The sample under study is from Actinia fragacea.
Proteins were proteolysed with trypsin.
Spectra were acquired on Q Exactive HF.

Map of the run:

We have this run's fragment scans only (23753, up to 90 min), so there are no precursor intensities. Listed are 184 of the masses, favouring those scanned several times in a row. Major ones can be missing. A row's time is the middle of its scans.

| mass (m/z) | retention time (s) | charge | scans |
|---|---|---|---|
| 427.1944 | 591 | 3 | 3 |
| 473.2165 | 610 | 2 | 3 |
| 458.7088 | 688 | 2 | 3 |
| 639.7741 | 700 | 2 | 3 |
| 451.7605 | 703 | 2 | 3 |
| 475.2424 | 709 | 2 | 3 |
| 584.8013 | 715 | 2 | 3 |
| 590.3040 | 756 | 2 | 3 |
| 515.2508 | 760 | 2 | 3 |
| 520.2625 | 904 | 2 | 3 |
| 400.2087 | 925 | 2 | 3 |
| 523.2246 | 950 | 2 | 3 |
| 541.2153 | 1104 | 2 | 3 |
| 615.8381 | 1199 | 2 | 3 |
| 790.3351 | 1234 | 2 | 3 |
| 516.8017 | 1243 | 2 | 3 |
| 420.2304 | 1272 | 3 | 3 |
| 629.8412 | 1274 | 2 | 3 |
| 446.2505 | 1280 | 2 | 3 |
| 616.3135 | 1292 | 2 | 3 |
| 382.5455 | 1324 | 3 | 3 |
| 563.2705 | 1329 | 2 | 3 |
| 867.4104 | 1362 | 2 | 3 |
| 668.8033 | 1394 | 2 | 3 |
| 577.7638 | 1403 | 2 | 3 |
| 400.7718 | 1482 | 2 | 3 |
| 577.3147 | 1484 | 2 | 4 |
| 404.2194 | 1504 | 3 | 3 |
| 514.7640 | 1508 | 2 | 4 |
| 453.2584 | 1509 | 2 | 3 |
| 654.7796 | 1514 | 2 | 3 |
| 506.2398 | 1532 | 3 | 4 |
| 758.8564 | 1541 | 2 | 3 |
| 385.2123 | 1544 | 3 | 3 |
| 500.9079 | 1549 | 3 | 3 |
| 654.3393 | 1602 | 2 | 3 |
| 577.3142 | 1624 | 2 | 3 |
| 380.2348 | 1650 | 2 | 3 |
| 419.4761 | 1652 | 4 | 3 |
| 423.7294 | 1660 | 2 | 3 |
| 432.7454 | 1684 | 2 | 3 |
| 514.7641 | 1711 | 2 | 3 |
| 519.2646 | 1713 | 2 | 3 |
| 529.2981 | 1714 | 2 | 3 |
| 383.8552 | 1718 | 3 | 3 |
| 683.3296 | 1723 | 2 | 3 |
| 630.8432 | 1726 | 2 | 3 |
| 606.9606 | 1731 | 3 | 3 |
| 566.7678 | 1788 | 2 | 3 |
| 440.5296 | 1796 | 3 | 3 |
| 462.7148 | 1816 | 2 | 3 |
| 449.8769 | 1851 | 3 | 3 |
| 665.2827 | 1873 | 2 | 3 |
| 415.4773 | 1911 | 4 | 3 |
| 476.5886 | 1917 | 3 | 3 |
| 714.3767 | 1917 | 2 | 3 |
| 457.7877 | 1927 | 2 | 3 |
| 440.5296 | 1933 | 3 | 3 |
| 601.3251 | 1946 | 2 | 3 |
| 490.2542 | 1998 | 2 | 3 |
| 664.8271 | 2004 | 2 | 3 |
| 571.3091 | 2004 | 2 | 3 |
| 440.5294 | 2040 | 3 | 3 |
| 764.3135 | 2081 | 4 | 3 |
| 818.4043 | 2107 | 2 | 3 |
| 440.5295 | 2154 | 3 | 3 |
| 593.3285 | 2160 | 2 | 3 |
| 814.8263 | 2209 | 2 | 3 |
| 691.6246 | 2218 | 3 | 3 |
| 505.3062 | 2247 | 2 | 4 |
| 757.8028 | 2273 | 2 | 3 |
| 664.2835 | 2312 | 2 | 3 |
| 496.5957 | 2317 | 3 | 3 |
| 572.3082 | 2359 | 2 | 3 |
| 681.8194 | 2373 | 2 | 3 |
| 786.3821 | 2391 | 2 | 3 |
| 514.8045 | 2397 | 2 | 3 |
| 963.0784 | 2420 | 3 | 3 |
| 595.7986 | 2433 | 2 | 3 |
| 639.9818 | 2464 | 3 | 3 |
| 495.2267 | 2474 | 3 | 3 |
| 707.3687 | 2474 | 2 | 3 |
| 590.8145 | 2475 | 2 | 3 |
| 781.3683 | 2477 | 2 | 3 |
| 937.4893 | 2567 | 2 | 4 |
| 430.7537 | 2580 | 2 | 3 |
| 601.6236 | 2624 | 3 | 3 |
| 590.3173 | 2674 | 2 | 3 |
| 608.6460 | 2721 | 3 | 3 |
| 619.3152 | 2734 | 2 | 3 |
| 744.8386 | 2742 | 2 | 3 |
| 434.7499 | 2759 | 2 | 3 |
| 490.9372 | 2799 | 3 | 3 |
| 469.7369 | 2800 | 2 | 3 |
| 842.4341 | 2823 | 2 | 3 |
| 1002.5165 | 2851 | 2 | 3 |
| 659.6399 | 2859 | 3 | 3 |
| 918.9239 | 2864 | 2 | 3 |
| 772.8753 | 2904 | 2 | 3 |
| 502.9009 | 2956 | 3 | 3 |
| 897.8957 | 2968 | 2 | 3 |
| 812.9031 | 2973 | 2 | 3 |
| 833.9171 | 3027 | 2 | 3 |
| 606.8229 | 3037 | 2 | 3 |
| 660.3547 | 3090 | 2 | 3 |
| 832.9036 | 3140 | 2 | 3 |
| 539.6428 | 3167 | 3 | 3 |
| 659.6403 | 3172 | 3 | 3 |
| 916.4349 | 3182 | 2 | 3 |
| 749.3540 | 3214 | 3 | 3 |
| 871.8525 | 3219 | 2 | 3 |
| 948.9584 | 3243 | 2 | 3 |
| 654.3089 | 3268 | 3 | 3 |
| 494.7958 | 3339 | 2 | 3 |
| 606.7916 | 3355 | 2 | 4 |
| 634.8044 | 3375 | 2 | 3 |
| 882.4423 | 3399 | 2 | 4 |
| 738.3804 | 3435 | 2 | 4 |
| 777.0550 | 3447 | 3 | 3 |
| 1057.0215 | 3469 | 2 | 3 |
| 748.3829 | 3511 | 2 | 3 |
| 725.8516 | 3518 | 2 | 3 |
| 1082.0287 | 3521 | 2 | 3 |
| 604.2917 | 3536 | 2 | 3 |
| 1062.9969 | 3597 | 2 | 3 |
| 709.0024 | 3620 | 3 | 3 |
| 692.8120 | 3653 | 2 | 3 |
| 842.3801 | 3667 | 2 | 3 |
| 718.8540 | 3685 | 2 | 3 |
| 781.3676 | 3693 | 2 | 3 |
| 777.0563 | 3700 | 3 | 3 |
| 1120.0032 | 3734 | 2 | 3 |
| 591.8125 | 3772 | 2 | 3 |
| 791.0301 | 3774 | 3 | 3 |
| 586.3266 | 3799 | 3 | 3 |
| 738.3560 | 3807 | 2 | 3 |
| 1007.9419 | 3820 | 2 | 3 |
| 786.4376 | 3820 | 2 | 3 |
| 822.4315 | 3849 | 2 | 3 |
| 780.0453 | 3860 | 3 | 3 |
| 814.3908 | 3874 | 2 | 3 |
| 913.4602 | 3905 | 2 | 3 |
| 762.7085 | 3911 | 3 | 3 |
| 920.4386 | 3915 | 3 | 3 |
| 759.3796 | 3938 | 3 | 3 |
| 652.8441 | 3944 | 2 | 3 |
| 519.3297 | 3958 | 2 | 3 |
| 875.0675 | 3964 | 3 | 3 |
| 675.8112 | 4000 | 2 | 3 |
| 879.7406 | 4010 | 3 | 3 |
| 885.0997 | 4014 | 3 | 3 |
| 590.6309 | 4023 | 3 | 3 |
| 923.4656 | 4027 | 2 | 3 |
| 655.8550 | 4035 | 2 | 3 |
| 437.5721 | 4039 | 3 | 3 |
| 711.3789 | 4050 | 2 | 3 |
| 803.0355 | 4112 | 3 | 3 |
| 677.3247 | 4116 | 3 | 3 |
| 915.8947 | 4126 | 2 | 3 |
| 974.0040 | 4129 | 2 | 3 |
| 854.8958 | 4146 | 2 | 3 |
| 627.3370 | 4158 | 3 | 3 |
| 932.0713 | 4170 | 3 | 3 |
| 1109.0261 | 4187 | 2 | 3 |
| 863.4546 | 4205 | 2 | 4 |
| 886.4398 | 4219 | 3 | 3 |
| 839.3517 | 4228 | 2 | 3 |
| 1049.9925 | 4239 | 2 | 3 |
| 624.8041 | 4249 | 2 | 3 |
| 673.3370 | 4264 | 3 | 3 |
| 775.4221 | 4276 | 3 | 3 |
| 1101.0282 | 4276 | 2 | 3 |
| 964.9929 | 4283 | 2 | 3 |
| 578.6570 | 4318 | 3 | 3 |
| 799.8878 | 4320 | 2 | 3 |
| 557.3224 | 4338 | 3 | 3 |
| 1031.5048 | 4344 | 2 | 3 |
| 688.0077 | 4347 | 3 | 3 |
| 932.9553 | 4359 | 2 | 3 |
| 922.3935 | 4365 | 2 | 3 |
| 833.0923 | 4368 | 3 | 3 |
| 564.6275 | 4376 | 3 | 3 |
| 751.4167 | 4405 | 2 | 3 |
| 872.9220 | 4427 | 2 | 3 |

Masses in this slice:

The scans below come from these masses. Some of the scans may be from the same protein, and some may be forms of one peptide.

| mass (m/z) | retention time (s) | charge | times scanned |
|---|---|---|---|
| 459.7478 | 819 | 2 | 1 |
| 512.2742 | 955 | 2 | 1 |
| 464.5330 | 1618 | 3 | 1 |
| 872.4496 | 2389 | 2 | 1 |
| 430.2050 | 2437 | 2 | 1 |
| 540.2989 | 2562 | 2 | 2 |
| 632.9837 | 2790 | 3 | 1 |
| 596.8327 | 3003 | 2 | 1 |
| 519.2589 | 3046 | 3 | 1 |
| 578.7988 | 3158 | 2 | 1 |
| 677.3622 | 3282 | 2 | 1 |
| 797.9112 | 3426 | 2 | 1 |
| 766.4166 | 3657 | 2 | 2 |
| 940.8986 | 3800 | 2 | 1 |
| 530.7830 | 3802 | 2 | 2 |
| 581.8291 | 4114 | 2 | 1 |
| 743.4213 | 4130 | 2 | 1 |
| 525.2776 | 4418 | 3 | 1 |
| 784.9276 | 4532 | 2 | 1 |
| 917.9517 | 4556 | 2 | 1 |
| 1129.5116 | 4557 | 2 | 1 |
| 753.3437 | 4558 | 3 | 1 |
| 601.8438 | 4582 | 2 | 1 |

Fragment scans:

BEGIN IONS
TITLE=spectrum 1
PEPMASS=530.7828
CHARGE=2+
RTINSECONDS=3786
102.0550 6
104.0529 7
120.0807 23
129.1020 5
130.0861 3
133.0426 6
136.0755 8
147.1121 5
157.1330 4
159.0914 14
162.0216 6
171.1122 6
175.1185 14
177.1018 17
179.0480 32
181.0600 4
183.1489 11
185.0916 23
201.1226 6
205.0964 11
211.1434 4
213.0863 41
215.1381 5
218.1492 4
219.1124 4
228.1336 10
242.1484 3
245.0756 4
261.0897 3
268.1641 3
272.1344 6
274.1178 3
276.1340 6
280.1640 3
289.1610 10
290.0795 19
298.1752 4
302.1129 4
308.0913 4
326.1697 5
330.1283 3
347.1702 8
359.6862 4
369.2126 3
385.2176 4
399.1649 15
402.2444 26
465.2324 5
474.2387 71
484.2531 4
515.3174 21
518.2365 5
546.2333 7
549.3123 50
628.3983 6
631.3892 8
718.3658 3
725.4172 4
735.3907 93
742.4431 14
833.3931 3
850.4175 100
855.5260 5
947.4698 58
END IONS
Peak labels:
y1+: 175.1185
y2+: 289.1610
y3+: 402.2444
y4+: 549.3123
y5+: 735.3907
y6+: 850.4175
y7+: 947.4698
y7++: 474.2387
b2+: 211.1434
b3+: 326.1697
y2-NH3+: 272.1344
y3-NH3+: 385.2176
y5-NH3+: 718.3658
y5-NH3++: 359.6862
y6-NH3+: 833.3931
y7-H2O++: 465.2324
a2+: 183.1489
a3+: 298.1752
int(PD-CO): 185.0916
int(PD): 213.0863
int(LN): 228.1336
int(DW-CO): 274.1178
int(DW): 302.1129
int(PDW): 399.1649
int(PDWF): 546.2333
imm. F: 120.0807
imm. W: 159.0914
ID: IPDWFLNR
Assignment confidence: 99%

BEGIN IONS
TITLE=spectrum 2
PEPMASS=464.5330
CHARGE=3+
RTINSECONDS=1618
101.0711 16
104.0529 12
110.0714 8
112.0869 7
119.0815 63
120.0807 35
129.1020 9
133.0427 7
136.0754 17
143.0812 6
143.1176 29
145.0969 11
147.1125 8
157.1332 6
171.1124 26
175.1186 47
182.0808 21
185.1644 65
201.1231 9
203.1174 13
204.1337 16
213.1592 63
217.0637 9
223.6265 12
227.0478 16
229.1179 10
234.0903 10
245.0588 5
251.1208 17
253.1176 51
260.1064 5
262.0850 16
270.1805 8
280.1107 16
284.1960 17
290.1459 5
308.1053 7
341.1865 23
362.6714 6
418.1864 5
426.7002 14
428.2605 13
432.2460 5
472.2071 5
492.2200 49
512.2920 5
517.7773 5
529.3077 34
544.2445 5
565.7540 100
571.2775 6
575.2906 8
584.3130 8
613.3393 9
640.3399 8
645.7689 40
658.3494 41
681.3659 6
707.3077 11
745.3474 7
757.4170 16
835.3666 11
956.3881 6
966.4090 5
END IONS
Peak labels:
y1+: 175.1186
y2+: 290.1459
y3++: 223.6265
y5++: 362.6714
y6++: 426.7002
y7++: 492.2200
y8++: 565.7540
y9++: 645.7689
b2+: 262.0850
y4-NH3+: 544.2445
y5-NH3+: 707.3077
y6-NH3+: 835.3666
y6-NH3++: 418.1864
y7-NH3+: 966.4090
a2+: 234.0903
imm. Q: 101.0711
imm. M: 104.0529
imm. R-NH3: 112.0869
imm. F: 120.0807
imm. C(cam): 133.0427
imm. Y: 136.0754
ID: TC(cam)FMQYDRDR
Assignment confidence: 99%

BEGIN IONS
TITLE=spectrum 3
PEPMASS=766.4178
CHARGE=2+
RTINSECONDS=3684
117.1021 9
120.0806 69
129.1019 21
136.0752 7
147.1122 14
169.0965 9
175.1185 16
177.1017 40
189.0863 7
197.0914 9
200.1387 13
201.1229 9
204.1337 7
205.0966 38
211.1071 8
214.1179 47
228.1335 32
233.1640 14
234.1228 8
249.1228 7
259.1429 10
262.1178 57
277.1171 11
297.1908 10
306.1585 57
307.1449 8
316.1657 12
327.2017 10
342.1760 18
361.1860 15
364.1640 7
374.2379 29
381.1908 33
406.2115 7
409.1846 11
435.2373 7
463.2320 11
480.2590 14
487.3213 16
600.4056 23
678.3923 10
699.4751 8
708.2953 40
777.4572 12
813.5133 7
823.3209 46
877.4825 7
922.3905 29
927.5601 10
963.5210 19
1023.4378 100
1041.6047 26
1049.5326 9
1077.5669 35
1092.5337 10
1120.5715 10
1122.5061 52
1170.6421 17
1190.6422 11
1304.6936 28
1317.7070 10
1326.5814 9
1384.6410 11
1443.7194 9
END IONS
Peak labels:
y1+: 175.1185
y5+: 678.3923
y6+: 777.4572
y8+: 963.5210
y9+: 1077.5669
y10+: 1190.6422
y11+: 1304.6936
b2+: 228.1335
b3+: 342.1760
b2-NH3+: 211.1071
a2+: 200.1387
imm. Y: 136.0752
ID: VQNLNGEVLNYLR
Assignment confidence: 95%
Probably mixed in: VNFENNNVLLGGLK/2 at m/z 765.92, with y1+ 147.1122, b2+ 214.1179, b3+ 361.1860, y4+ 374.2379, y5+ 487.3213, y6+ 600.4056, y7+ 699.4751, y8+ 813.5133, y9+ 927.5601, y10+ 1041.6047, y11+ 1170.6421, y12+ 1317.7070

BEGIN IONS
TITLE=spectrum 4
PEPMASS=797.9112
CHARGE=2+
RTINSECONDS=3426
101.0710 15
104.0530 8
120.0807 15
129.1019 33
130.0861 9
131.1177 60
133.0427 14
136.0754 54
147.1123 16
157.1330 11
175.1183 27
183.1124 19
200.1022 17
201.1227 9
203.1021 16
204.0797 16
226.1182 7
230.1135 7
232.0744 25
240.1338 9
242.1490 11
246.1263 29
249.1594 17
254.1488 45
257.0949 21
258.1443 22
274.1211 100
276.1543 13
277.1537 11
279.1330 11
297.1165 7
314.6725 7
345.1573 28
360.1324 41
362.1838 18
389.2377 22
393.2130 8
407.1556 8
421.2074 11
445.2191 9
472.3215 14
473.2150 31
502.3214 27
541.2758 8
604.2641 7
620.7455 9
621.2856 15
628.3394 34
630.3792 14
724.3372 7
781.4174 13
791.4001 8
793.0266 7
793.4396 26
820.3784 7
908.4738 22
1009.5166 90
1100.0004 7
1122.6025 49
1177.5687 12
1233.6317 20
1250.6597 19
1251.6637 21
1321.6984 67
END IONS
Peak labels:
y1+: 147.1123
y2+: 276.1543
y3+: 389.2377
y4+: 502.3214
y5+: 630.3792
y6+: 793.4396
y7+: 908.4738
y8+: 1009.5166
y9+: 1122.6025
y10+: 1250.6597
y11+: 1321.6984
b2+: 274.1211
b3+: 345.1573
b4+: 473.2150
y1-H2O+: 129.1019
y1-NH3+: 130.0861
y2-H2O+: 258.1443
y10-NH3+: 1233.6317
a2+: 246.1263
a4+: 445.2191
int(AQ): 200.1022
int(C(cam)A-CO): 204.0797
int(C(cam)A): 232.0744
int(QL): 242.1490
int(C(cam)AQ): 360.1324
int(DYQ): 407.1556
imm. Q: 101.0710
imm. C(cam): 133.0427
imm. Y: 136.0754
y10+ iso1: 1251.6637
ID: IC(cam)AQLTDYQLLEK
Assignment confidence: 99%

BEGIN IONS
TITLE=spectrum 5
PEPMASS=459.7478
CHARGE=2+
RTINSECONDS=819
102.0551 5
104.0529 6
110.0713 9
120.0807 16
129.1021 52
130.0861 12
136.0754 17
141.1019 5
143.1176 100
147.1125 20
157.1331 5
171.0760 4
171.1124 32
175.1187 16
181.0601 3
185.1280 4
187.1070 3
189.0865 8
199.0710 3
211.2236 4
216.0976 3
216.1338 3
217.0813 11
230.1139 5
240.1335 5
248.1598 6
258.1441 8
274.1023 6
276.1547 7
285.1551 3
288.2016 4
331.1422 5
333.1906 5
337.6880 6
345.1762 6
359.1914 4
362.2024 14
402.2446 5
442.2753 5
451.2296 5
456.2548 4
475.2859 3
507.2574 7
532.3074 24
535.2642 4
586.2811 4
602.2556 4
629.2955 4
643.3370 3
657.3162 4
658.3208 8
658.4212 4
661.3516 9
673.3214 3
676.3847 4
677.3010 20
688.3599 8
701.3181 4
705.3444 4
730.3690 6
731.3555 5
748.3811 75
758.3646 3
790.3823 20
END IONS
Peak labels:
y1+: 147.1125
y2+: 276.1547
y4+: 532.3074
y5+: 661.3516
b2+: 258.1441
b5+: 643.3370
y1-H2O+: 129.1021
y1-NH3+: 130.0861
b2-H2O+: 240.1335
a3+: 359.1914
p-NH3++: 451.2296
imm. E: 102.0551
ID: KEEKQEK
Assignment confidence: 98%

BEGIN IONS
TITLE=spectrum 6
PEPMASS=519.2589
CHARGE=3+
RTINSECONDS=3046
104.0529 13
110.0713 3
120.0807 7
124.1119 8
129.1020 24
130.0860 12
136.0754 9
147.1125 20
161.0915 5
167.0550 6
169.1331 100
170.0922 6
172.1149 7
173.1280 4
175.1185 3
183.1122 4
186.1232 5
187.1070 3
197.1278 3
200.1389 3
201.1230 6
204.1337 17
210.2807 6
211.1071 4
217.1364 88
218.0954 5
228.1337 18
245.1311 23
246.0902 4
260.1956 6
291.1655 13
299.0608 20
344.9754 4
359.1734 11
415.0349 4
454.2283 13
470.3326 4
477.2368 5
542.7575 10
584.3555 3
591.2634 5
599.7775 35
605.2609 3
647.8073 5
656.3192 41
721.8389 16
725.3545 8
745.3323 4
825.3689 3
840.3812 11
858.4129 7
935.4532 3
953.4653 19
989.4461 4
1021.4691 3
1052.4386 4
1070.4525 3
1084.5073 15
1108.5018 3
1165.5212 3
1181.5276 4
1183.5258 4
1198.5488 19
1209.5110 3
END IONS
Peak labels:
y1+: 147.1125
y2+: 204.1337
y3+: 291.1655
y4+: 454.2283
y6+: 725.3545
y7+: 840.3812
y8+: 953.4653
y8++: 477.2368
y9+: 1084.5073
y9++: 542.7575
y10+: 1198.5488
y10++: 599.7775
y11++: 656.3192
y12++: 721.8389
b2+: 245.1311
y1-H2O+: 129.1020
y1-NH3+: 130.0860
y2-H2O+: 186.1232
y2-NH3+: 187.1070
y8-H2O+: 935.4532
y10-NH3+: 1181.5276
y10-NH3++: 591.2634
y11-NH3++: 647.8073
a2+: 217.1364
int(IN-CO): 200.1389
int(NM-CO): 218.0954
int(IN): 228.1337
int(NM): 246.0902
int(MIN): 359.1734
imm. M: 104.0529
imm. Y: 136.0754
ID: LMINMLDRDYSGK
Assignment confidence: 99%

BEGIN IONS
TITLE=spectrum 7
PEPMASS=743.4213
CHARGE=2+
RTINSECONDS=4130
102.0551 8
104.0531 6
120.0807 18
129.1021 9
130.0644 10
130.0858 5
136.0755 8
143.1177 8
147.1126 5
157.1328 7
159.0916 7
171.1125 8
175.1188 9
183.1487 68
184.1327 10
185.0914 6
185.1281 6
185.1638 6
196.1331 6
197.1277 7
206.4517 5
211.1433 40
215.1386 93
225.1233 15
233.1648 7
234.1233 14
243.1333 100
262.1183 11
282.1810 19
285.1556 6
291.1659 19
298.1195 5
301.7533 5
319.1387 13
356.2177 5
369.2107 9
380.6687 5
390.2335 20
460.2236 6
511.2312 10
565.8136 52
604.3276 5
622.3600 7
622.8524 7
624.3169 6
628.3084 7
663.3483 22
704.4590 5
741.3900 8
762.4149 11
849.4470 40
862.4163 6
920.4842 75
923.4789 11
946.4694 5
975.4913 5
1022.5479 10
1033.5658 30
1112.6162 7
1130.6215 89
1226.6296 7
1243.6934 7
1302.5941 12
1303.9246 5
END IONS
Peak labels:
y1+: 147.1126
y3+: 291.1659
y4+: 390.2335
y6+: 663.3483
y7+: 762.4149
y8+: 849.4470
y9+: 920.4842
y10+: 1033.5658
y11+: 1130.6215
y11++: 565.8136
y12+: 1243.6934
y12++: 622.3600
b2+: 243.1333
b3+: 356.2177
y1-H2O+: 129.1021
y1-NH3+: 130.0858
y11-H2O+: 1112.6162
b2-H2O+: 225.1233
a1+: 102.0551
a2+: 215.1386
int(LA-CO): 157.1328
int(LP-CO): 183.1487
int(LA): 185.1281
int(LP): 211.1433
int(PLA): 282.1810
int(PLAS): 369.2107
int(SVC(cam)I): 460.2236
int(PLASVC(cam)): 628.3084
ID: EILPLASVC(cam)IVGSK
Assignment confidence: 99%

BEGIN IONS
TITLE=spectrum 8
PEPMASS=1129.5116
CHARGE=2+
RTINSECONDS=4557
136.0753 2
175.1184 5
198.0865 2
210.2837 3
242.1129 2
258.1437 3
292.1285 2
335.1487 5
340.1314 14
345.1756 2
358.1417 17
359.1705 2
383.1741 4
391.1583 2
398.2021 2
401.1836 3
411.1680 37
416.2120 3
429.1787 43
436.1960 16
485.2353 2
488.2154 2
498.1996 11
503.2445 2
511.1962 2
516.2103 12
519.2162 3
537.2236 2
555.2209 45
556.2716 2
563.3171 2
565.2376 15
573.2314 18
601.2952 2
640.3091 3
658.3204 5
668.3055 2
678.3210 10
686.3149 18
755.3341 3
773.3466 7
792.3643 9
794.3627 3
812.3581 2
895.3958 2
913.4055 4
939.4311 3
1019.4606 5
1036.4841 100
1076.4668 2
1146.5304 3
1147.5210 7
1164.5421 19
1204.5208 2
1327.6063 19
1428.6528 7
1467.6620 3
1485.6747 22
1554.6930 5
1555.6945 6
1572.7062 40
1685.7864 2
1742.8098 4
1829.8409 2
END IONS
Peak labels:
y1+: 175.1184
y2+: 335.1487
y3+: 436.1960
y4+: 565.2376
y5+: 678.3210
y6+: 792.3643
y7+: 939.4311
y8+: 1036.4841
y9+: 1164.5421
y10+: 1327.6063
y11+: 1428.6528
y12+: 1485.6747
y13+: 1572.7062
y14+: 1685.7864
y15+: 1742.8098
y16+: 1829.8409
b3+: 358.1417
b4+: 429.1787
b5+: 516.2103
b6+: 573.2314
b7+: 686.3149
b8+: 773.3466
y8-NH3+: 1019.4606
y9-H2O+: 1146.5304
y9-NH3+: 1147.5210
y12-H2O+: 1467.6620
y13-H2O+: 1554.6930
b3-H2O+: 340.1314
b4-H2O+: 411.1680
b5-H2O+: 498.1996
b6-H2O+: 555.2209
b7-H2O+: 668.3055
b8-H2O+: 755.3341
b9-H2O+: 812.3581
b10-H2O+: 913.4055
b11-H2O+: 1076.4668
b12-H2O+: 1204.5208
a4+: 401.1836
a5+: 488.2154
a7+: 658.3204
int(SGI): 258.1437
int(YQ): 292.1285
int(SGIS): 345.1756
int(PFN): 359.1705
int(PFNLE): 601.2952
imm. Y: 136.0753
y13-H2O+ iso1: 1555.6945
ID: C(pyrocam)LTASGISGTYQPFNLETC(cam)R
Assignment confidence: 70%

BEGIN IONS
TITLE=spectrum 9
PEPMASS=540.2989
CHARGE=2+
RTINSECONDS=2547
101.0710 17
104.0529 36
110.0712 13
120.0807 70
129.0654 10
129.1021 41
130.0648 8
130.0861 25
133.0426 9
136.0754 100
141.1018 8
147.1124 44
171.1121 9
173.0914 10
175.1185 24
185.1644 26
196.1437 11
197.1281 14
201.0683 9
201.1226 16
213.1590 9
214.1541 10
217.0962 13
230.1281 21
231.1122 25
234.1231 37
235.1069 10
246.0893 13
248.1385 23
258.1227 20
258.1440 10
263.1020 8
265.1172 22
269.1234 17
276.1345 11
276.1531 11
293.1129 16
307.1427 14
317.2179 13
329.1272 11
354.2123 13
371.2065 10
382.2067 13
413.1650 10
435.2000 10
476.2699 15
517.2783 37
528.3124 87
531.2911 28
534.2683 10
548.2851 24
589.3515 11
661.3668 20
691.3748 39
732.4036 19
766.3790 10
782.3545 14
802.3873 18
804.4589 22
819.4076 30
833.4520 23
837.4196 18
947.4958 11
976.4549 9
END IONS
Peak labels:
y1+: 147.1124
y3+: 317.2179
y5+: 528.3124
y6+: 691.3748
y7+: 804.4589
y8++: 476.2699
b2+: 276.1345
y1-H2O+: 129.1021
y1-NH3+: 130.0861
b2-H2O+: 258.1227
b3-H2O+: 371.2065
b4-H2O+: 534.2683
b7-H2O+: 802.3873
a1+: 101.0710
a2+: 248.1385
p-H2O++: 531.2911
int(GI): 171.1121
int(PNG): 269.1234
int(PNGI): 382.2067
imm. F: 120.0807
imm. Y: 136.0754
ID: QFIYPNGIK
Assignment confidence: 99%

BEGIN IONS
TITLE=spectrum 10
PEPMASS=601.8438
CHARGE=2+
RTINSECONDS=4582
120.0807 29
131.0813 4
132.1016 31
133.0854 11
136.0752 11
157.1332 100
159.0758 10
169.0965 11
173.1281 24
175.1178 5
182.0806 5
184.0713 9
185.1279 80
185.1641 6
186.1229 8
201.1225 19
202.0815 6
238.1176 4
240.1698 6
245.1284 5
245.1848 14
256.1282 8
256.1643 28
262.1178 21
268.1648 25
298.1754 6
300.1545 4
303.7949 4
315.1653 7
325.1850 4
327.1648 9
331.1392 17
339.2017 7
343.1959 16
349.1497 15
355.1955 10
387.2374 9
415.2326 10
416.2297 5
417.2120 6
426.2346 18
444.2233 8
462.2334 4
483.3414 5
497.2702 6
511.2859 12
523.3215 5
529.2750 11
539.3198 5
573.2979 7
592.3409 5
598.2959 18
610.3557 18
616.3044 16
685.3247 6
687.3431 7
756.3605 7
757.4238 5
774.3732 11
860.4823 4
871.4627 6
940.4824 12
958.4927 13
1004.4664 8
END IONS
Peak labels:
y1+: 132.1016
y2+: 245.1848
y8+: 860.4823
b2+: 185.1279
b3+: 256.1643
b4+: 343.1959
b6+: 511.2859
b7+: 610.3557
b8+: 757.4238
b9+: 871.4627
b10+: 958.4927
b4-H2O+: 325.1850
b7-H2O+: 592.3409
b10-H2O+: 940.4824
a2+: 157.1332
int(AS-CO): 131.0813
int(AS): 159.0758
int(PA): 169.0965
int(SL-CO): 173.1281
int(NS-H2O): 184.0713
int(SL): 201.1225
int(NS): 202.0815
int(ASP-H2O): 238.1176
int(ASP): 256.1282
int(FN): 262.1178
int(PAV): 268.1648
int(NSL): 315.1653
int(ASPA): 327.1648
int(FNS-H2O): 331.1392
int(FNS): 349.1497
int(SPAV): 355.1955
int(PAVF): 415.2326
int(FNSL): 462.2334
int(PAVFN): 529.2750
int(PAVFNS): 616.3044
imm. F: 120.0807
ID: AIASPAVFNSLL
Assignment confidence: 99%

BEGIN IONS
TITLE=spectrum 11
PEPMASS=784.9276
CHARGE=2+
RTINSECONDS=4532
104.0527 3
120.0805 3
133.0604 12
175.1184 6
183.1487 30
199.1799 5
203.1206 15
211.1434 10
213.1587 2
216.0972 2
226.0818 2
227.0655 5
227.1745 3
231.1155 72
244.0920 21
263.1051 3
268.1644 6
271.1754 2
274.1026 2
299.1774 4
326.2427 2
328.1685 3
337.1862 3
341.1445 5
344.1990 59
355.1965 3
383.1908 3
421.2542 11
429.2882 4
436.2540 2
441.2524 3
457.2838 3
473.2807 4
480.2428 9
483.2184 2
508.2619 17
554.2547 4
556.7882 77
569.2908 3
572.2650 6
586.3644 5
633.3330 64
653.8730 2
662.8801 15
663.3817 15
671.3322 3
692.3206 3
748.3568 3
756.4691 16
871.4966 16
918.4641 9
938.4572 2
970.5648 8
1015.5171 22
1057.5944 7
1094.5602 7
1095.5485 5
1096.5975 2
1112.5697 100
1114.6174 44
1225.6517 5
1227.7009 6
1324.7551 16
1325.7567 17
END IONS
Peak labels:
y1+: 175.1184
y3+: 421.2542
y5+: 633.3330
y6+: 748.3568
y8+: 918.4641
y9+: 1015.5171
y9++: 508.2619
y10+: 1112.5697
y10++: 556.7882
y11+: 1225.6517
b2+: 231.1155
b3+: 344.1990
b4+: 457.2838
y10-H2O+: 1094.5602
y10-NH3+: 1095.5485
a2+: 203.1206
a4+: 429.2882
int(IP-CO): 183.1487
int(II-CO): 199.1799
int(IP): 211.1434
int(VI): 213.1587
int(II): 227.1745
int(PGL): 268.1644
int(VII): 326.2427
int(PGLD): 383.1908
int(PPGLD): 480.2428
imm. M: 104.0527
imm. F: 120.0805
ID: MVIIPPGLDPDVFR
Assignment confidence: 99%

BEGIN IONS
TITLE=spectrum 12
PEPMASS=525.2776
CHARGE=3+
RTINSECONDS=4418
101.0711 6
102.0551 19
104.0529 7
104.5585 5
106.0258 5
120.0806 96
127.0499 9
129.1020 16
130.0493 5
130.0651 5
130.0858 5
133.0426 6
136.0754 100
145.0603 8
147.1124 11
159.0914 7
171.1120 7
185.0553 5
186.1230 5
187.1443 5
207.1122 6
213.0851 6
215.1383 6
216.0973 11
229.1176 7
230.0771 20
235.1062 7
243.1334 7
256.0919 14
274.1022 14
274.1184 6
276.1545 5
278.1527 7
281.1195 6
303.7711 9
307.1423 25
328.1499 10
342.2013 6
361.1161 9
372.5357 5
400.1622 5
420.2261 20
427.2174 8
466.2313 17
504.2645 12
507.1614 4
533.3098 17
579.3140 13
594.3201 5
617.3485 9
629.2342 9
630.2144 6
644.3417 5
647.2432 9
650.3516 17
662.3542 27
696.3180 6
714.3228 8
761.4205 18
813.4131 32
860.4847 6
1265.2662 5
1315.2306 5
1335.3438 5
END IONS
Peak labels:
y1+: 147.1124
y2+: 307.1423
y3+: 420.2261
y4+: 533.3098
y5+: 662.3542
y6+: 761.4205
y7+: 860.4847
y10++: 594.3201
b2+: 145.0603
b3+: 274.1022
b7+: 714.3228
y1-H2O+: 129.1020
y1-NH3+: 130.0858
y5-H2O+: 644.3417
b2-H2O+: 127.0499
b3-H2O+: 256.0919
b5-H2O+: 466.2313
b7-H2O+: 696.3180
int(PTE): 328.1499
int(VEI): 342.2013
int(SELP): 427.2174
imm. E: 102.0551
imm. C(cam): 133.0426
ID: GSELPTEVVEILC(cam)K
Assignment confidence: 99%

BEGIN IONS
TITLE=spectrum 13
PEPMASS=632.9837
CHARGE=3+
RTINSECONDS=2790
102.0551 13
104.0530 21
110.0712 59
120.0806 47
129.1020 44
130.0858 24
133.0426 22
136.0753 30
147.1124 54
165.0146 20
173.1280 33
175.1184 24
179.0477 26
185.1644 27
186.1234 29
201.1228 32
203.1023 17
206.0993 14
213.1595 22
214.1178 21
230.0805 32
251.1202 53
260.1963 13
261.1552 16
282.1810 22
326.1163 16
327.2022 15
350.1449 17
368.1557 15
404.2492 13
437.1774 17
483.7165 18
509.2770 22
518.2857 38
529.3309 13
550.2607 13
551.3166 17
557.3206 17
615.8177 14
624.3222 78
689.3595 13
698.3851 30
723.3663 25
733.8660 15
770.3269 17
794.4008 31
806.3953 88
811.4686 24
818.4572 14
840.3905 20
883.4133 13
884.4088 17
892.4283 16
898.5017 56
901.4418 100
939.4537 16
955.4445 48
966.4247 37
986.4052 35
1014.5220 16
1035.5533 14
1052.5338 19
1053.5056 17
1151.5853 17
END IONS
Peak labels:
y1+: 147.1124
y5+: 529.3309
y6+: 689.3595
y8+: 901.4418
y9+: 1014.5220
y10+: 1151.5853
y13++: 733.8660
y16++: 892.4283
b2+: 201.1228
b8+: 883.4133
y1-H2O+: 129.1020
y1-NH3+: 130.0858
y8-NH3+: 884.4088
y15-NH3++: 840.3905
a2+: 173.1280
int(PLA): 282.1810
imm. E: 102.0551
imm. H: 110.0712
imm. C(cam): 133.0426
ID: LSTESEVHIPDC(cam)PLATK
Assignment confidence: 99%

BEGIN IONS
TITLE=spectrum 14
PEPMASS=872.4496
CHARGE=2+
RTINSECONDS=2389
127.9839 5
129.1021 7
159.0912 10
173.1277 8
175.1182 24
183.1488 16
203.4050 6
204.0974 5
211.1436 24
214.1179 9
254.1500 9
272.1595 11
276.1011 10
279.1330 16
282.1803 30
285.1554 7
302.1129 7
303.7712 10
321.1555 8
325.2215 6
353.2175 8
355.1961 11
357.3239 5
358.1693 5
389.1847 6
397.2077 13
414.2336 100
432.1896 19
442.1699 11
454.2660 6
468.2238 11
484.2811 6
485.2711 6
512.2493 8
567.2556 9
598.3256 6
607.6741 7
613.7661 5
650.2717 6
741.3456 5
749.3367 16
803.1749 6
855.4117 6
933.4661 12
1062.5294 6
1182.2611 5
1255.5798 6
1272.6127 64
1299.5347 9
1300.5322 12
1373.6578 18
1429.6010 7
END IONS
Peak labels:
y1+: 175.1182
y6+: 650.2717
y7+: 749.3367
y9+: 933.4661
y13+: 1272.6127
y14+: 1373.6578
b3+: 272.1595
y13-NH3+: 1255.5798
b3-H2O+: 254.1500
b4-H2O+: 353.2175
b5-H2O+: 454.2660
ID: VATVTPNGAAIVSGSEDR
Assignment confidence: 90%

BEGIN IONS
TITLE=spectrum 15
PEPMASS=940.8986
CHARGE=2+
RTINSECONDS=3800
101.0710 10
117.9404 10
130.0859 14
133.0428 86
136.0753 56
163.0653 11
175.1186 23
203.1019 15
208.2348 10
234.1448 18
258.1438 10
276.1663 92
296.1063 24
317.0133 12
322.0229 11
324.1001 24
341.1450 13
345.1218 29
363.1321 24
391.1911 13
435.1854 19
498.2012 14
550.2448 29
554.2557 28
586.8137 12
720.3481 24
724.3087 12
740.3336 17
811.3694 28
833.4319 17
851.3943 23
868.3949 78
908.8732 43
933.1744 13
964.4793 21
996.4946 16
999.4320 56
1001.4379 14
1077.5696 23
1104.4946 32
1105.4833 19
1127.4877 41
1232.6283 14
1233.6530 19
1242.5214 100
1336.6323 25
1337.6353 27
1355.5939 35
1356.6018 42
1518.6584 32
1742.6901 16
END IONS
Peak labels:
y1+: 175.1186
y2+: 276.1663
y3+: 391.1911
y4+: 554.2557
y5+: 740.3336
y6+: 811.3694
y7+: 868.3949
y8+: 999.4320
y9+: 1127.4877
y10+: 1242.5214
y11+: 1355.5939
y12+: 1518.6584
b2+: 203.1019
b3+: 363.1321
b3-H2O+: 345.1218
int(C(cam)Y-CO): 296.1063
int(C(cam)Y): 324.1001
imm. Q: 101.0710
imm. C(cam): 133.0428
imm. Y: 136.0753
y11+ iso1: 1356.6018
ID: TTC(cam)YIDQMGAWYDTR
Assignment confidence: 99%

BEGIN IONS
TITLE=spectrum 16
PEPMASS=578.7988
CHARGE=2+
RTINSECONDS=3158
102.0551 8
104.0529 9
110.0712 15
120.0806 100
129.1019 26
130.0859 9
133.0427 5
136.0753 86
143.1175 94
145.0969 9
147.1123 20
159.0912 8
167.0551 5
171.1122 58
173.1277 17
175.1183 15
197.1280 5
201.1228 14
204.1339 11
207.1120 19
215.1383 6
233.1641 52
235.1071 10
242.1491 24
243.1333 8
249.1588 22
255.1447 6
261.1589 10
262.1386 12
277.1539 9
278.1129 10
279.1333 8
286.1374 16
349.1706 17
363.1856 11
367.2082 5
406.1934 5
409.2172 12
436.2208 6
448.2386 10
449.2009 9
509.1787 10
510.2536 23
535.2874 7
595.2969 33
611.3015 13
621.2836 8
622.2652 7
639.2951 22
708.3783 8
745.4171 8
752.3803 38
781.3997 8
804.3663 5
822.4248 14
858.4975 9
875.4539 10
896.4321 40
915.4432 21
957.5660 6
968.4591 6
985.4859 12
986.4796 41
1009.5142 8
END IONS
Peak labels:
y1+: 147.1123
y2+: 262.1386
y3+: 363.1856
y4+: 510.2536
y5+: 639.2951
y6+: 752.3803
y7+: 915.4432
y8+: 986.4796
b2+: 171.1122
b3+: 242.1491
y1-H2O+: 129.1019
y1-NH3+: 130.0859
y5-H2O+: 621.2836
y5-NH3+: 622.2652
a2+: 143.1175
int(AY-CO): 207.1120
int(IE-CO): 215.1383
int(AY): 235.1071
int(IE): 243.1333
int(YI-CO): 249.1588
int(YI): 277.1539
int(YIE): 406.1934
imm. E: 102.0551
imm. F: 120.0806
imm. Y: 136.0753
ID: GIAYIEFTDK
Assignment confidence: 99%

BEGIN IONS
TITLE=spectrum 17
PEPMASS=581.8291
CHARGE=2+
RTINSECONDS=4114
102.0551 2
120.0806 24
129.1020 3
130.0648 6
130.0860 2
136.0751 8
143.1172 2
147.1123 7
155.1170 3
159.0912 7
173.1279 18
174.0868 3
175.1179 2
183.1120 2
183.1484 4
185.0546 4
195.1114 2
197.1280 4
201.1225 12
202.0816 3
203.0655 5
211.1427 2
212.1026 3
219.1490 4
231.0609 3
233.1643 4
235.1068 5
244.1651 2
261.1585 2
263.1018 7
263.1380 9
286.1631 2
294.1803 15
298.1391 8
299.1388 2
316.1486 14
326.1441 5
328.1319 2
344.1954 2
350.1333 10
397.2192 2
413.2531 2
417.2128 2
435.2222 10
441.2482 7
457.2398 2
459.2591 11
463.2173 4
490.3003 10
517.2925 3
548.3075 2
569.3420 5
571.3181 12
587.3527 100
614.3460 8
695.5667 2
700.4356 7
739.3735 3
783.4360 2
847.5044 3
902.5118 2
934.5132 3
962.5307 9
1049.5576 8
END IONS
Peak labels:
y1+: 147.1123
y2+: 294.1803
y4+: 490.3003
y5+: 587.3527
y6+: 700.4356
y7+: 847.5044
y8+: 962.5307
y9+: 1049.5576
b2+: 201.1225
b3+: 316.1486
b4+: 463.2173
y1-H2O+: 129.1020
y1-NH3+: 130.0860
b2-H2O+: 183.1120
b3-H2O+: 298.1391
a2+: 173.1279
a4+: 435.2222
int(IP-CO): 183.1484
int(SD-H2O): 185.0546
int(PP): 195.1114
int(PV): 197.1280
int(SD): 203.0655
int(IP): 211.1427
int(FI-CO): 233.1643
int(DF-CO): 235.1068
int(FI): 261.1585
int(DF): 263.1018
int(PVF): 344.1954
int(SDF): 350.1333
int(PPVF): 441.2482
imm. F: 120.0806
ID: LSDFIPPVFK
Assignment confidence: 99%

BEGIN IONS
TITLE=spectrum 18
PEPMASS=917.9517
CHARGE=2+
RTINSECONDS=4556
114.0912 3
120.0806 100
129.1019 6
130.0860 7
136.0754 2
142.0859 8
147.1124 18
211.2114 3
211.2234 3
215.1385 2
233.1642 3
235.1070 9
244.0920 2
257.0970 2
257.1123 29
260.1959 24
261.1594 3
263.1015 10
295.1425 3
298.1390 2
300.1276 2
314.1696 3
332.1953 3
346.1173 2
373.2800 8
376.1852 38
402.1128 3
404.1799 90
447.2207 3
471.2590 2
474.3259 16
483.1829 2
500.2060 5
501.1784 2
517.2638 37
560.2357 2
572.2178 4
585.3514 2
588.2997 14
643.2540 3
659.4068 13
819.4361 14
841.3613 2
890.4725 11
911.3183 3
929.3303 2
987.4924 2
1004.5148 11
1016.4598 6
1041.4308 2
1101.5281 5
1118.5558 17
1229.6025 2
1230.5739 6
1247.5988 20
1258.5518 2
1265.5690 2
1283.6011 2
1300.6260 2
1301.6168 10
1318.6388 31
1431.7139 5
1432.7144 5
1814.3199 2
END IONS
Peak labels:
y1+: 147.1124
y2+: 260.1959
y3+: 373.2800
y4+: 474.3259
y6+: 659.4068
y7+: 819.4361
y8+: 890.4725
y9+: 1004.5148
y10+: 1118.5558
y11+: 1247.5988
y12+: 1318.6388
y13+: 1431.7139
b1+: 142.0859
b2+: 257.1123
b3+: 404.1799
b4+: 517.2638
b5+: 588.2997
b9+: 1016.4598
y1-H2O+: 129.1019
y1-NH3+: 130.0860
y9-NH3+: 987.4924
y10-NH3+: 1101.5281
y11-NH3+: 1230.5739
y12-H2O+: 1300.6260
y12-NH3+: 1301.6168
a1+: 114.0912
a3+: 376.1852
int(TI): 215.1385
int(FL-CO): 233.1642
int(DF-CO): 235.1070
int(EN): 244.0920
int(FL): 261.1594
int(DF): 263.1015
int(NNA): 300.1276
int(LAE): 314.1696
int(FLA): 332.1953
int(NAC(cam)): 346.1173
int(DFLA): 447.2207
imm. F: 120.0806
y13+ iso1: 1432.7144
ID: (ac)-VDFLAENNAC(cam)GQTILK
Assignment confidence: 99%

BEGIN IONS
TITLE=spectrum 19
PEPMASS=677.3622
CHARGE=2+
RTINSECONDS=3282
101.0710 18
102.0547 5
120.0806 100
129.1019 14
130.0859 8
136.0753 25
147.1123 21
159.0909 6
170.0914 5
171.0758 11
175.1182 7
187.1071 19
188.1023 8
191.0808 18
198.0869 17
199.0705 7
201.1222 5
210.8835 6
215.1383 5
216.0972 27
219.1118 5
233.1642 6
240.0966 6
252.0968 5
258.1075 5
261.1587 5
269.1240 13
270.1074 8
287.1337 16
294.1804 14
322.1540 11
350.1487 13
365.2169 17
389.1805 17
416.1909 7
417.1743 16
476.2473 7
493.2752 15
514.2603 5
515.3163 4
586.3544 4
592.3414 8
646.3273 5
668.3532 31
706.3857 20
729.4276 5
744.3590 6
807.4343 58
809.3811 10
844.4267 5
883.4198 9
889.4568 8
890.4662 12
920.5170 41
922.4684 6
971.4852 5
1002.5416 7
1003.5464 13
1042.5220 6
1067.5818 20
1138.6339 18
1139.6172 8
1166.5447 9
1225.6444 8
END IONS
Peak labels:
y1+: 147.1123
y2+: 294.1804
y3+: 365.2169
y4+: 493.2752
y5+: 592.3414
y6+: 706.3857
y7+: 807.4343
y8+: 920.5170
y9+: 1067.5818
y11+: 1225.6444
b2+: 216.0972
b3+: 287.1337
y1-H2O+: 129.1019
y1-NH3+: 130.0859
y4-NH3+: 476.2473
b2-H2O+: 198.0869
b2-NH3+: 199.0705
b3-H2O+: 269.1240
b3-NH3+: 270.1074
b4-H2O+: 416.1909
b4-NH3+: 417.1743
b7-H2O+: 744.3590
b9-H2O+: 971.4852
b10-H2O+: 1042.5220
a1+: 101.0710
a2+: 188.1023
p-H2O++: 668.3532
int(LT): 215.1383
int(AF): 219.1118
int(FL-CO): 233.1642
int(FL): 261.1587
imm. F: 120.0806
ID: QSAFLTNVQAFK
Assignment confidence: 99%

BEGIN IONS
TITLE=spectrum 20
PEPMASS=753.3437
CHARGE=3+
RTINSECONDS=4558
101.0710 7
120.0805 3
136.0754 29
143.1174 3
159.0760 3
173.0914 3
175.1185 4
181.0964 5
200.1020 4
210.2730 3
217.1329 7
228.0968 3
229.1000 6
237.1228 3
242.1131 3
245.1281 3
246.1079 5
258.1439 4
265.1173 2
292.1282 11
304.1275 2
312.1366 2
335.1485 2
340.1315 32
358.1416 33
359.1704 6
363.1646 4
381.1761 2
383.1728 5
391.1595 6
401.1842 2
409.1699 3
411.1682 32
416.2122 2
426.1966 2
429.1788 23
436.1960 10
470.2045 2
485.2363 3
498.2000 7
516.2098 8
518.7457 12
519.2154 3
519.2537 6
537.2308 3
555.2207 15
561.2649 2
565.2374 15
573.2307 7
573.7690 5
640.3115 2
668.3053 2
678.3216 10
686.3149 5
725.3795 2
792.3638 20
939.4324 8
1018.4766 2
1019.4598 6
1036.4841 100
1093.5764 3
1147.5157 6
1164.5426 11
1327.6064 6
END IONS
Peak labels:
y1+: 175.1185
y2+: 335.1485
y3+: 436.1960
y4+: 565.2374
y5+: 678.3216
y6+: 792.3638
y7+: 939.4324
y8+: 1036.4841
y8++: 518.7457
y9+: 1164.5426
y10+: 1327.6064
b3+: 358.1416
b4+: 429.1788
b5+: 516.2098
b6+: 573.2307
b7+: 686.3149
y8-H2O+: 1018.4766
y8-NH3+: 1019.4598
y9-NH3+: 1147.5157
y9-H2O++: 573.7690
b3-H2O+: 340.1315
b4-H2O+: 411.1682
b5-H2O+: 498.2000
b6-H2O+: 555.2207
b7-H2O+: 668.3053
a2+: 229.1000
a4+: 401.1842
int(AS): 159.0760
int(TA): 173.0914
int(PF-CO): 217.1329
int(SGT-H2O): 228.0968
int(TY-CO): 237.1228
int(PF): 245.1281
int(SGT): 246.1079
int(SGI): 258.1439
int(TY): 265.1173
int(YQ): 292.1282
int(PFN): 359.1704
int(SGTY): 409.1699
imm. Q: 101.0710
imm. F: 120.0805
imm. Y: 136.0754
ID: C(pyrocam)LTASGISGTYQPFNLETC(cam)R
Assignment confidence: 70%

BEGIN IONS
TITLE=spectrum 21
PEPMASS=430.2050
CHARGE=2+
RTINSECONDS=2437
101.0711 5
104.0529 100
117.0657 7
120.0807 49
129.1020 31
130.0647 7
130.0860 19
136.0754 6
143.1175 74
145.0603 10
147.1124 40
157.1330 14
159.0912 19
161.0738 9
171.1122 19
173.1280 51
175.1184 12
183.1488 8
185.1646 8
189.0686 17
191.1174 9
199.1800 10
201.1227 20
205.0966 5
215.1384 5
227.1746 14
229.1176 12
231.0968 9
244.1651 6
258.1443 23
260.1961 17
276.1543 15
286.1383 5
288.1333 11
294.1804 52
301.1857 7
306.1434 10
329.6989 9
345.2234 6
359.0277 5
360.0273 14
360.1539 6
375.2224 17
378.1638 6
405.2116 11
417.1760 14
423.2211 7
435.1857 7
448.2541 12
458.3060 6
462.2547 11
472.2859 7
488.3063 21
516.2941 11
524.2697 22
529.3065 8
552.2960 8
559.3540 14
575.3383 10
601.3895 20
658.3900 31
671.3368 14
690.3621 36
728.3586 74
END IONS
Peak labels:
y1+: 147.1124
y2+: 294.1804
y3+: 423.2211
y4+: 524.2697
y5+: 671.3368
y6+: 728.3586
b2+: 189.0686
y1-H2O+: 129.1020
y1-NH3+: 130.0860
y3-H2O+: 405.2116
a2+: 161.0738
int(GFT-H2O): 288.1333
int(GFT): 306.1434
int(FTE-H2O): 360.1539
int(FTE): 378.1638
int(GFTE): 435.1857
imm. M: 104.0529
imm. F: 120.0807
ID: MGFTEFK
Assignment confidence: 99%

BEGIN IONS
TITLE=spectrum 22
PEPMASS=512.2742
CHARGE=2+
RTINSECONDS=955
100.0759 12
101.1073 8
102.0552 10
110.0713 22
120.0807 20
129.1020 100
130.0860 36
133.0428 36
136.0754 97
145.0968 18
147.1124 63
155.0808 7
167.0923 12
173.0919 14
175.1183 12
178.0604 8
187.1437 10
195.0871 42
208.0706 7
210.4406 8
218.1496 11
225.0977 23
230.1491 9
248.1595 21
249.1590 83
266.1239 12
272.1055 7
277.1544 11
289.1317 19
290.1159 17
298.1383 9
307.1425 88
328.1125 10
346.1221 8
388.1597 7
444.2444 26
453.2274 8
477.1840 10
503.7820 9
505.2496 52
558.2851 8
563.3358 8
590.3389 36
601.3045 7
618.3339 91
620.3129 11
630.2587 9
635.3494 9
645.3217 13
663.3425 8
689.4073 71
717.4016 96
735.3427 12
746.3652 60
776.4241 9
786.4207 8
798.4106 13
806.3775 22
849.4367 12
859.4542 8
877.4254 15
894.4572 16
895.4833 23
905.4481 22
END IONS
Peak labels:
y1+: 147.1124
y2+: 307.1425
b4+: 505.2496
b5+: 618.3339
b6+: 717.4016
b7+: 877.4254
y1-H2O+: 129.1020
y1-NH3+: 130.0860
y2-H2O+: 289.1317
y2-NH3+: 290.1159
b5-NH3+: 601.3045
a5+: 590.3389
a6+: 689.4073
a7+: 849.4367
imm. K: 101.1073
imm. C(cam): 133.0428
imm. Y: 136.0754
ID: RYANLVC(cam)K
Assignment confidence: 90%
Probably mixed in: ATEDTIVADKNC(cam)AK/3 at m/z 512.58, with b2+ 173.0919, y2+ 218.1496, y5+ 620.3129, y6+ 735.3427, y7+ 806.3775, y8+ 905.4481

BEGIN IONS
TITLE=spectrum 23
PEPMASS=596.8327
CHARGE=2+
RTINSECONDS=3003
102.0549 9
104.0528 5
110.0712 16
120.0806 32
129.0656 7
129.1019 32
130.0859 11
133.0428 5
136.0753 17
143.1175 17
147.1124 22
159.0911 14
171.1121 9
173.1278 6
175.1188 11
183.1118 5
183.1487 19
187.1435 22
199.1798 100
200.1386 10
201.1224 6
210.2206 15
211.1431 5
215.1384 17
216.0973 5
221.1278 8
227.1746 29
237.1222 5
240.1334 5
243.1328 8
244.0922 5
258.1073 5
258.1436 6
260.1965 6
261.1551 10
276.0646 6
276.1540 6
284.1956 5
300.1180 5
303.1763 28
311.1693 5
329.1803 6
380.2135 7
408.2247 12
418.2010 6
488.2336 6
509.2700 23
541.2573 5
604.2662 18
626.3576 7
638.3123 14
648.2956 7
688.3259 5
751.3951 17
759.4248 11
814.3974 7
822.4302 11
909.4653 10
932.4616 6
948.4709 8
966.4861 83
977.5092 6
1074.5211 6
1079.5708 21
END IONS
Peak labels:
y1+: 147.1124
y2+: 261.1551
y3+: 408.2247
y4+: 509.2700
y5+: 638.3123
y6+: 751.3951
y7+: 822.4302
y8+: 909.4653
y9+: 966.4861
y10+: 1079.5708
b2+: 227.1746
b3+: 284.1956
y1-H2O+: 129.1019
y1-NH3+: 130.0859
y9-H2O+: 948.4709
a2+: 199.1798
int(LG-CO): 143.1175
int(LG): 171.1121
int(LE-CO): 215.1384
int(GSA): 216.0973
int(LGS-H2O): 240.1334
int(LE): 243.1328
int(LGS): 258.1436
int(LGSA): 329.1803
imm. E: 102.0549
imm. F: 120.0806
ID: ILGSALETFNK
Assignment confidence: 99%

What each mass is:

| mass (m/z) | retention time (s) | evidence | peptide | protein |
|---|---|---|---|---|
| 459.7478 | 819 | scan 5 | KEEKQEK | Calcium-transporting ATPase (A0A6P8ICL2) |
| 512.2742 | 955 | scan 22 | RYANLVC(cam)K | Small ribosomal subunit protein uS13 (A0A6P8IFF3) |
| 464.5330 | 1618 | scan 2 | TC(cam)FMQYDRDR | Sorcin-like isoform X1 (A0A6P8IVC6) |
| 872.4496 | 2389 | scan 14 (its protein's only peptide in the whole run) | VATVTPNGAAIVSGSEDR | Uncharacterized protein LOC116299881 (A0A6P8I8S0) (rests on one peptide) |
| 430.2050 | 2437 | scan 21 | MGFTEFK | Sorcin-like isoform X1 (A0A6P8IVC6) |
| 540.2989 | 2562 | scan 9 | QFIYPNGIK | Uncharacterized protein LOC116295926 (A0A6P8I4M2) |
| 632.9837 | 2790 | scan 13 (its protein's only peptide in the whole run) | LSTESEVHIPDC(cam)PLATK | Uncharacterized protein LOC116307082 (A0A6P8J0Q9) (rests on one peptide) |
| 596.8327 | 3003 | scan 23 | ILGSALETFNK | WASH complex subunit 5-like (A0A6P8HA80) |
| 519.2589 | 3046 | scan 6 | LMINMLDRDYSGK | Sorcin-like isoform X1 (A0A6P8IVC6) |
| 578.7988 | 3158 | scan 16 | GIAYIEFTDK | RNA-binding protein 39-like isoform X1 (A0A6P8HSK7) |
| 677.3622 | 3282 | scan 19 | QSAFLTNVQAFK | Uncharacterized protein LOC116295926 (A0A6P8I4M2) |
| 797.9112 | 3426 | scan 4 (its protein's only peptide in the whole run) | IC(cam)AQLTDYQLLEK | Uncharacterized protein LOC116295757 isoform X1 (A0A6P8I410) (rests on one peptide) |
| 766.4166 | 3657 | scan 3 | VQNLNGEVLNYLR | WASH complex subunit 5-like (A0A6P8HA80) |
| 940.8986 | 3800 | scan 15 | TTC(cam)YIDQMGAWYDTR | WASH complex subunit 5-like (A0A6P8HA80) |
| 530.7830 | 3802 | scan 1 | IPDWFLNR | Small ribosomal subunit protein uS13 (A0A6P8IFF3) |
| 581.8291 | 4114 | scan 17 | LSDFIPPVFK | WASH complex subunit 5-like (A0A6P8HA80) |
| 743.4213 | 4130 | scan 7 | EILPLASVC(cam)IVGSK | Uncharacterized protein LOC116295926 (A0A6P8I4M2) |
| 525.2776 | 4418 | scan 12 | GSELPTEVVEILC(cam)K | Calcium-transporting ATPase (A0A6P8ICL2) |
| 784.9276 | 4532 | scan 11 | MVIIPPGLDPDVFR | Uncharacterized protein LOC116295926 (A0A6P8I4M2) |
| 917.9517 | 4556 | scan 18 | (ac)-VDFLAENNAC(cam)GQTILK | WASH complex subunit 5-like (A0A6P8HA80) |
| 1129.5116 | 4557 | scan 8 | C(pyrocam)LTASGISGTYQPFNLETC(cam)R (uncertain) | Sorcin-like isoform X1 (A0A6P8IVC6), if the peptide is right |
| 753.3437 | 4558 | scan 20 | C(pyrocam)LTASGISGTYQPFNLETC(cam)R (uncertain) | Sorcin-like isoform X1 (A0A6P8IVC6), if the peptide is right |
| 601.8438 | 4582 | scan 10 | AIASPAVFNSLL | Calcium-transporting ATPase (A0A6P8ICL2) |

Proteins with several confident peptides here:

- Scans 1 and 22: 2 peptides of Small ribosomal subunit protein uS13 (LOC116300701, A0A6P8IFF3, Actinia tenebrosa). These scans cover residues 39-46 and 79-86 of its 154 residues.
- Scans 2, 6 and 21: 3 peptides of Sorcin-like isoform X1 (LOC116305206, A0A6P8IVC6, Actinia tenebrosa). These scans cover residues 69-88 and 99-108 of its 190 residues. Scans 8 and 20 may belong here too.
- Scans 3, 15, 17, 18 and 23: 5 peptides of WASH complex subunit 5-like (LOC116289311, A0A6P8HA80, Actinia tenebrosa). These scans cover residues 2-17, 32-41, 334-346, 833-847 and 971-981 of its 1158 residues.
- Scans 5, 10 and 12: 3 peptides of Calcium-transporting ATPase (LOC116299016, A0A6P8ICL2, Actinia tenebrosa). These scans cover residues 327-333, 473-486 and 1098-1109 of its 1142 residues.
- Scans 7, 9, 11 and 19: 4 peptides of Uncharacterized protein LOC116295926 (LOC116295926, A0A6P8I4M2, Actinia tenebrosa). These scans cover residues 211-224, 233-244, 404-417 and 493-501 of its 539 residues.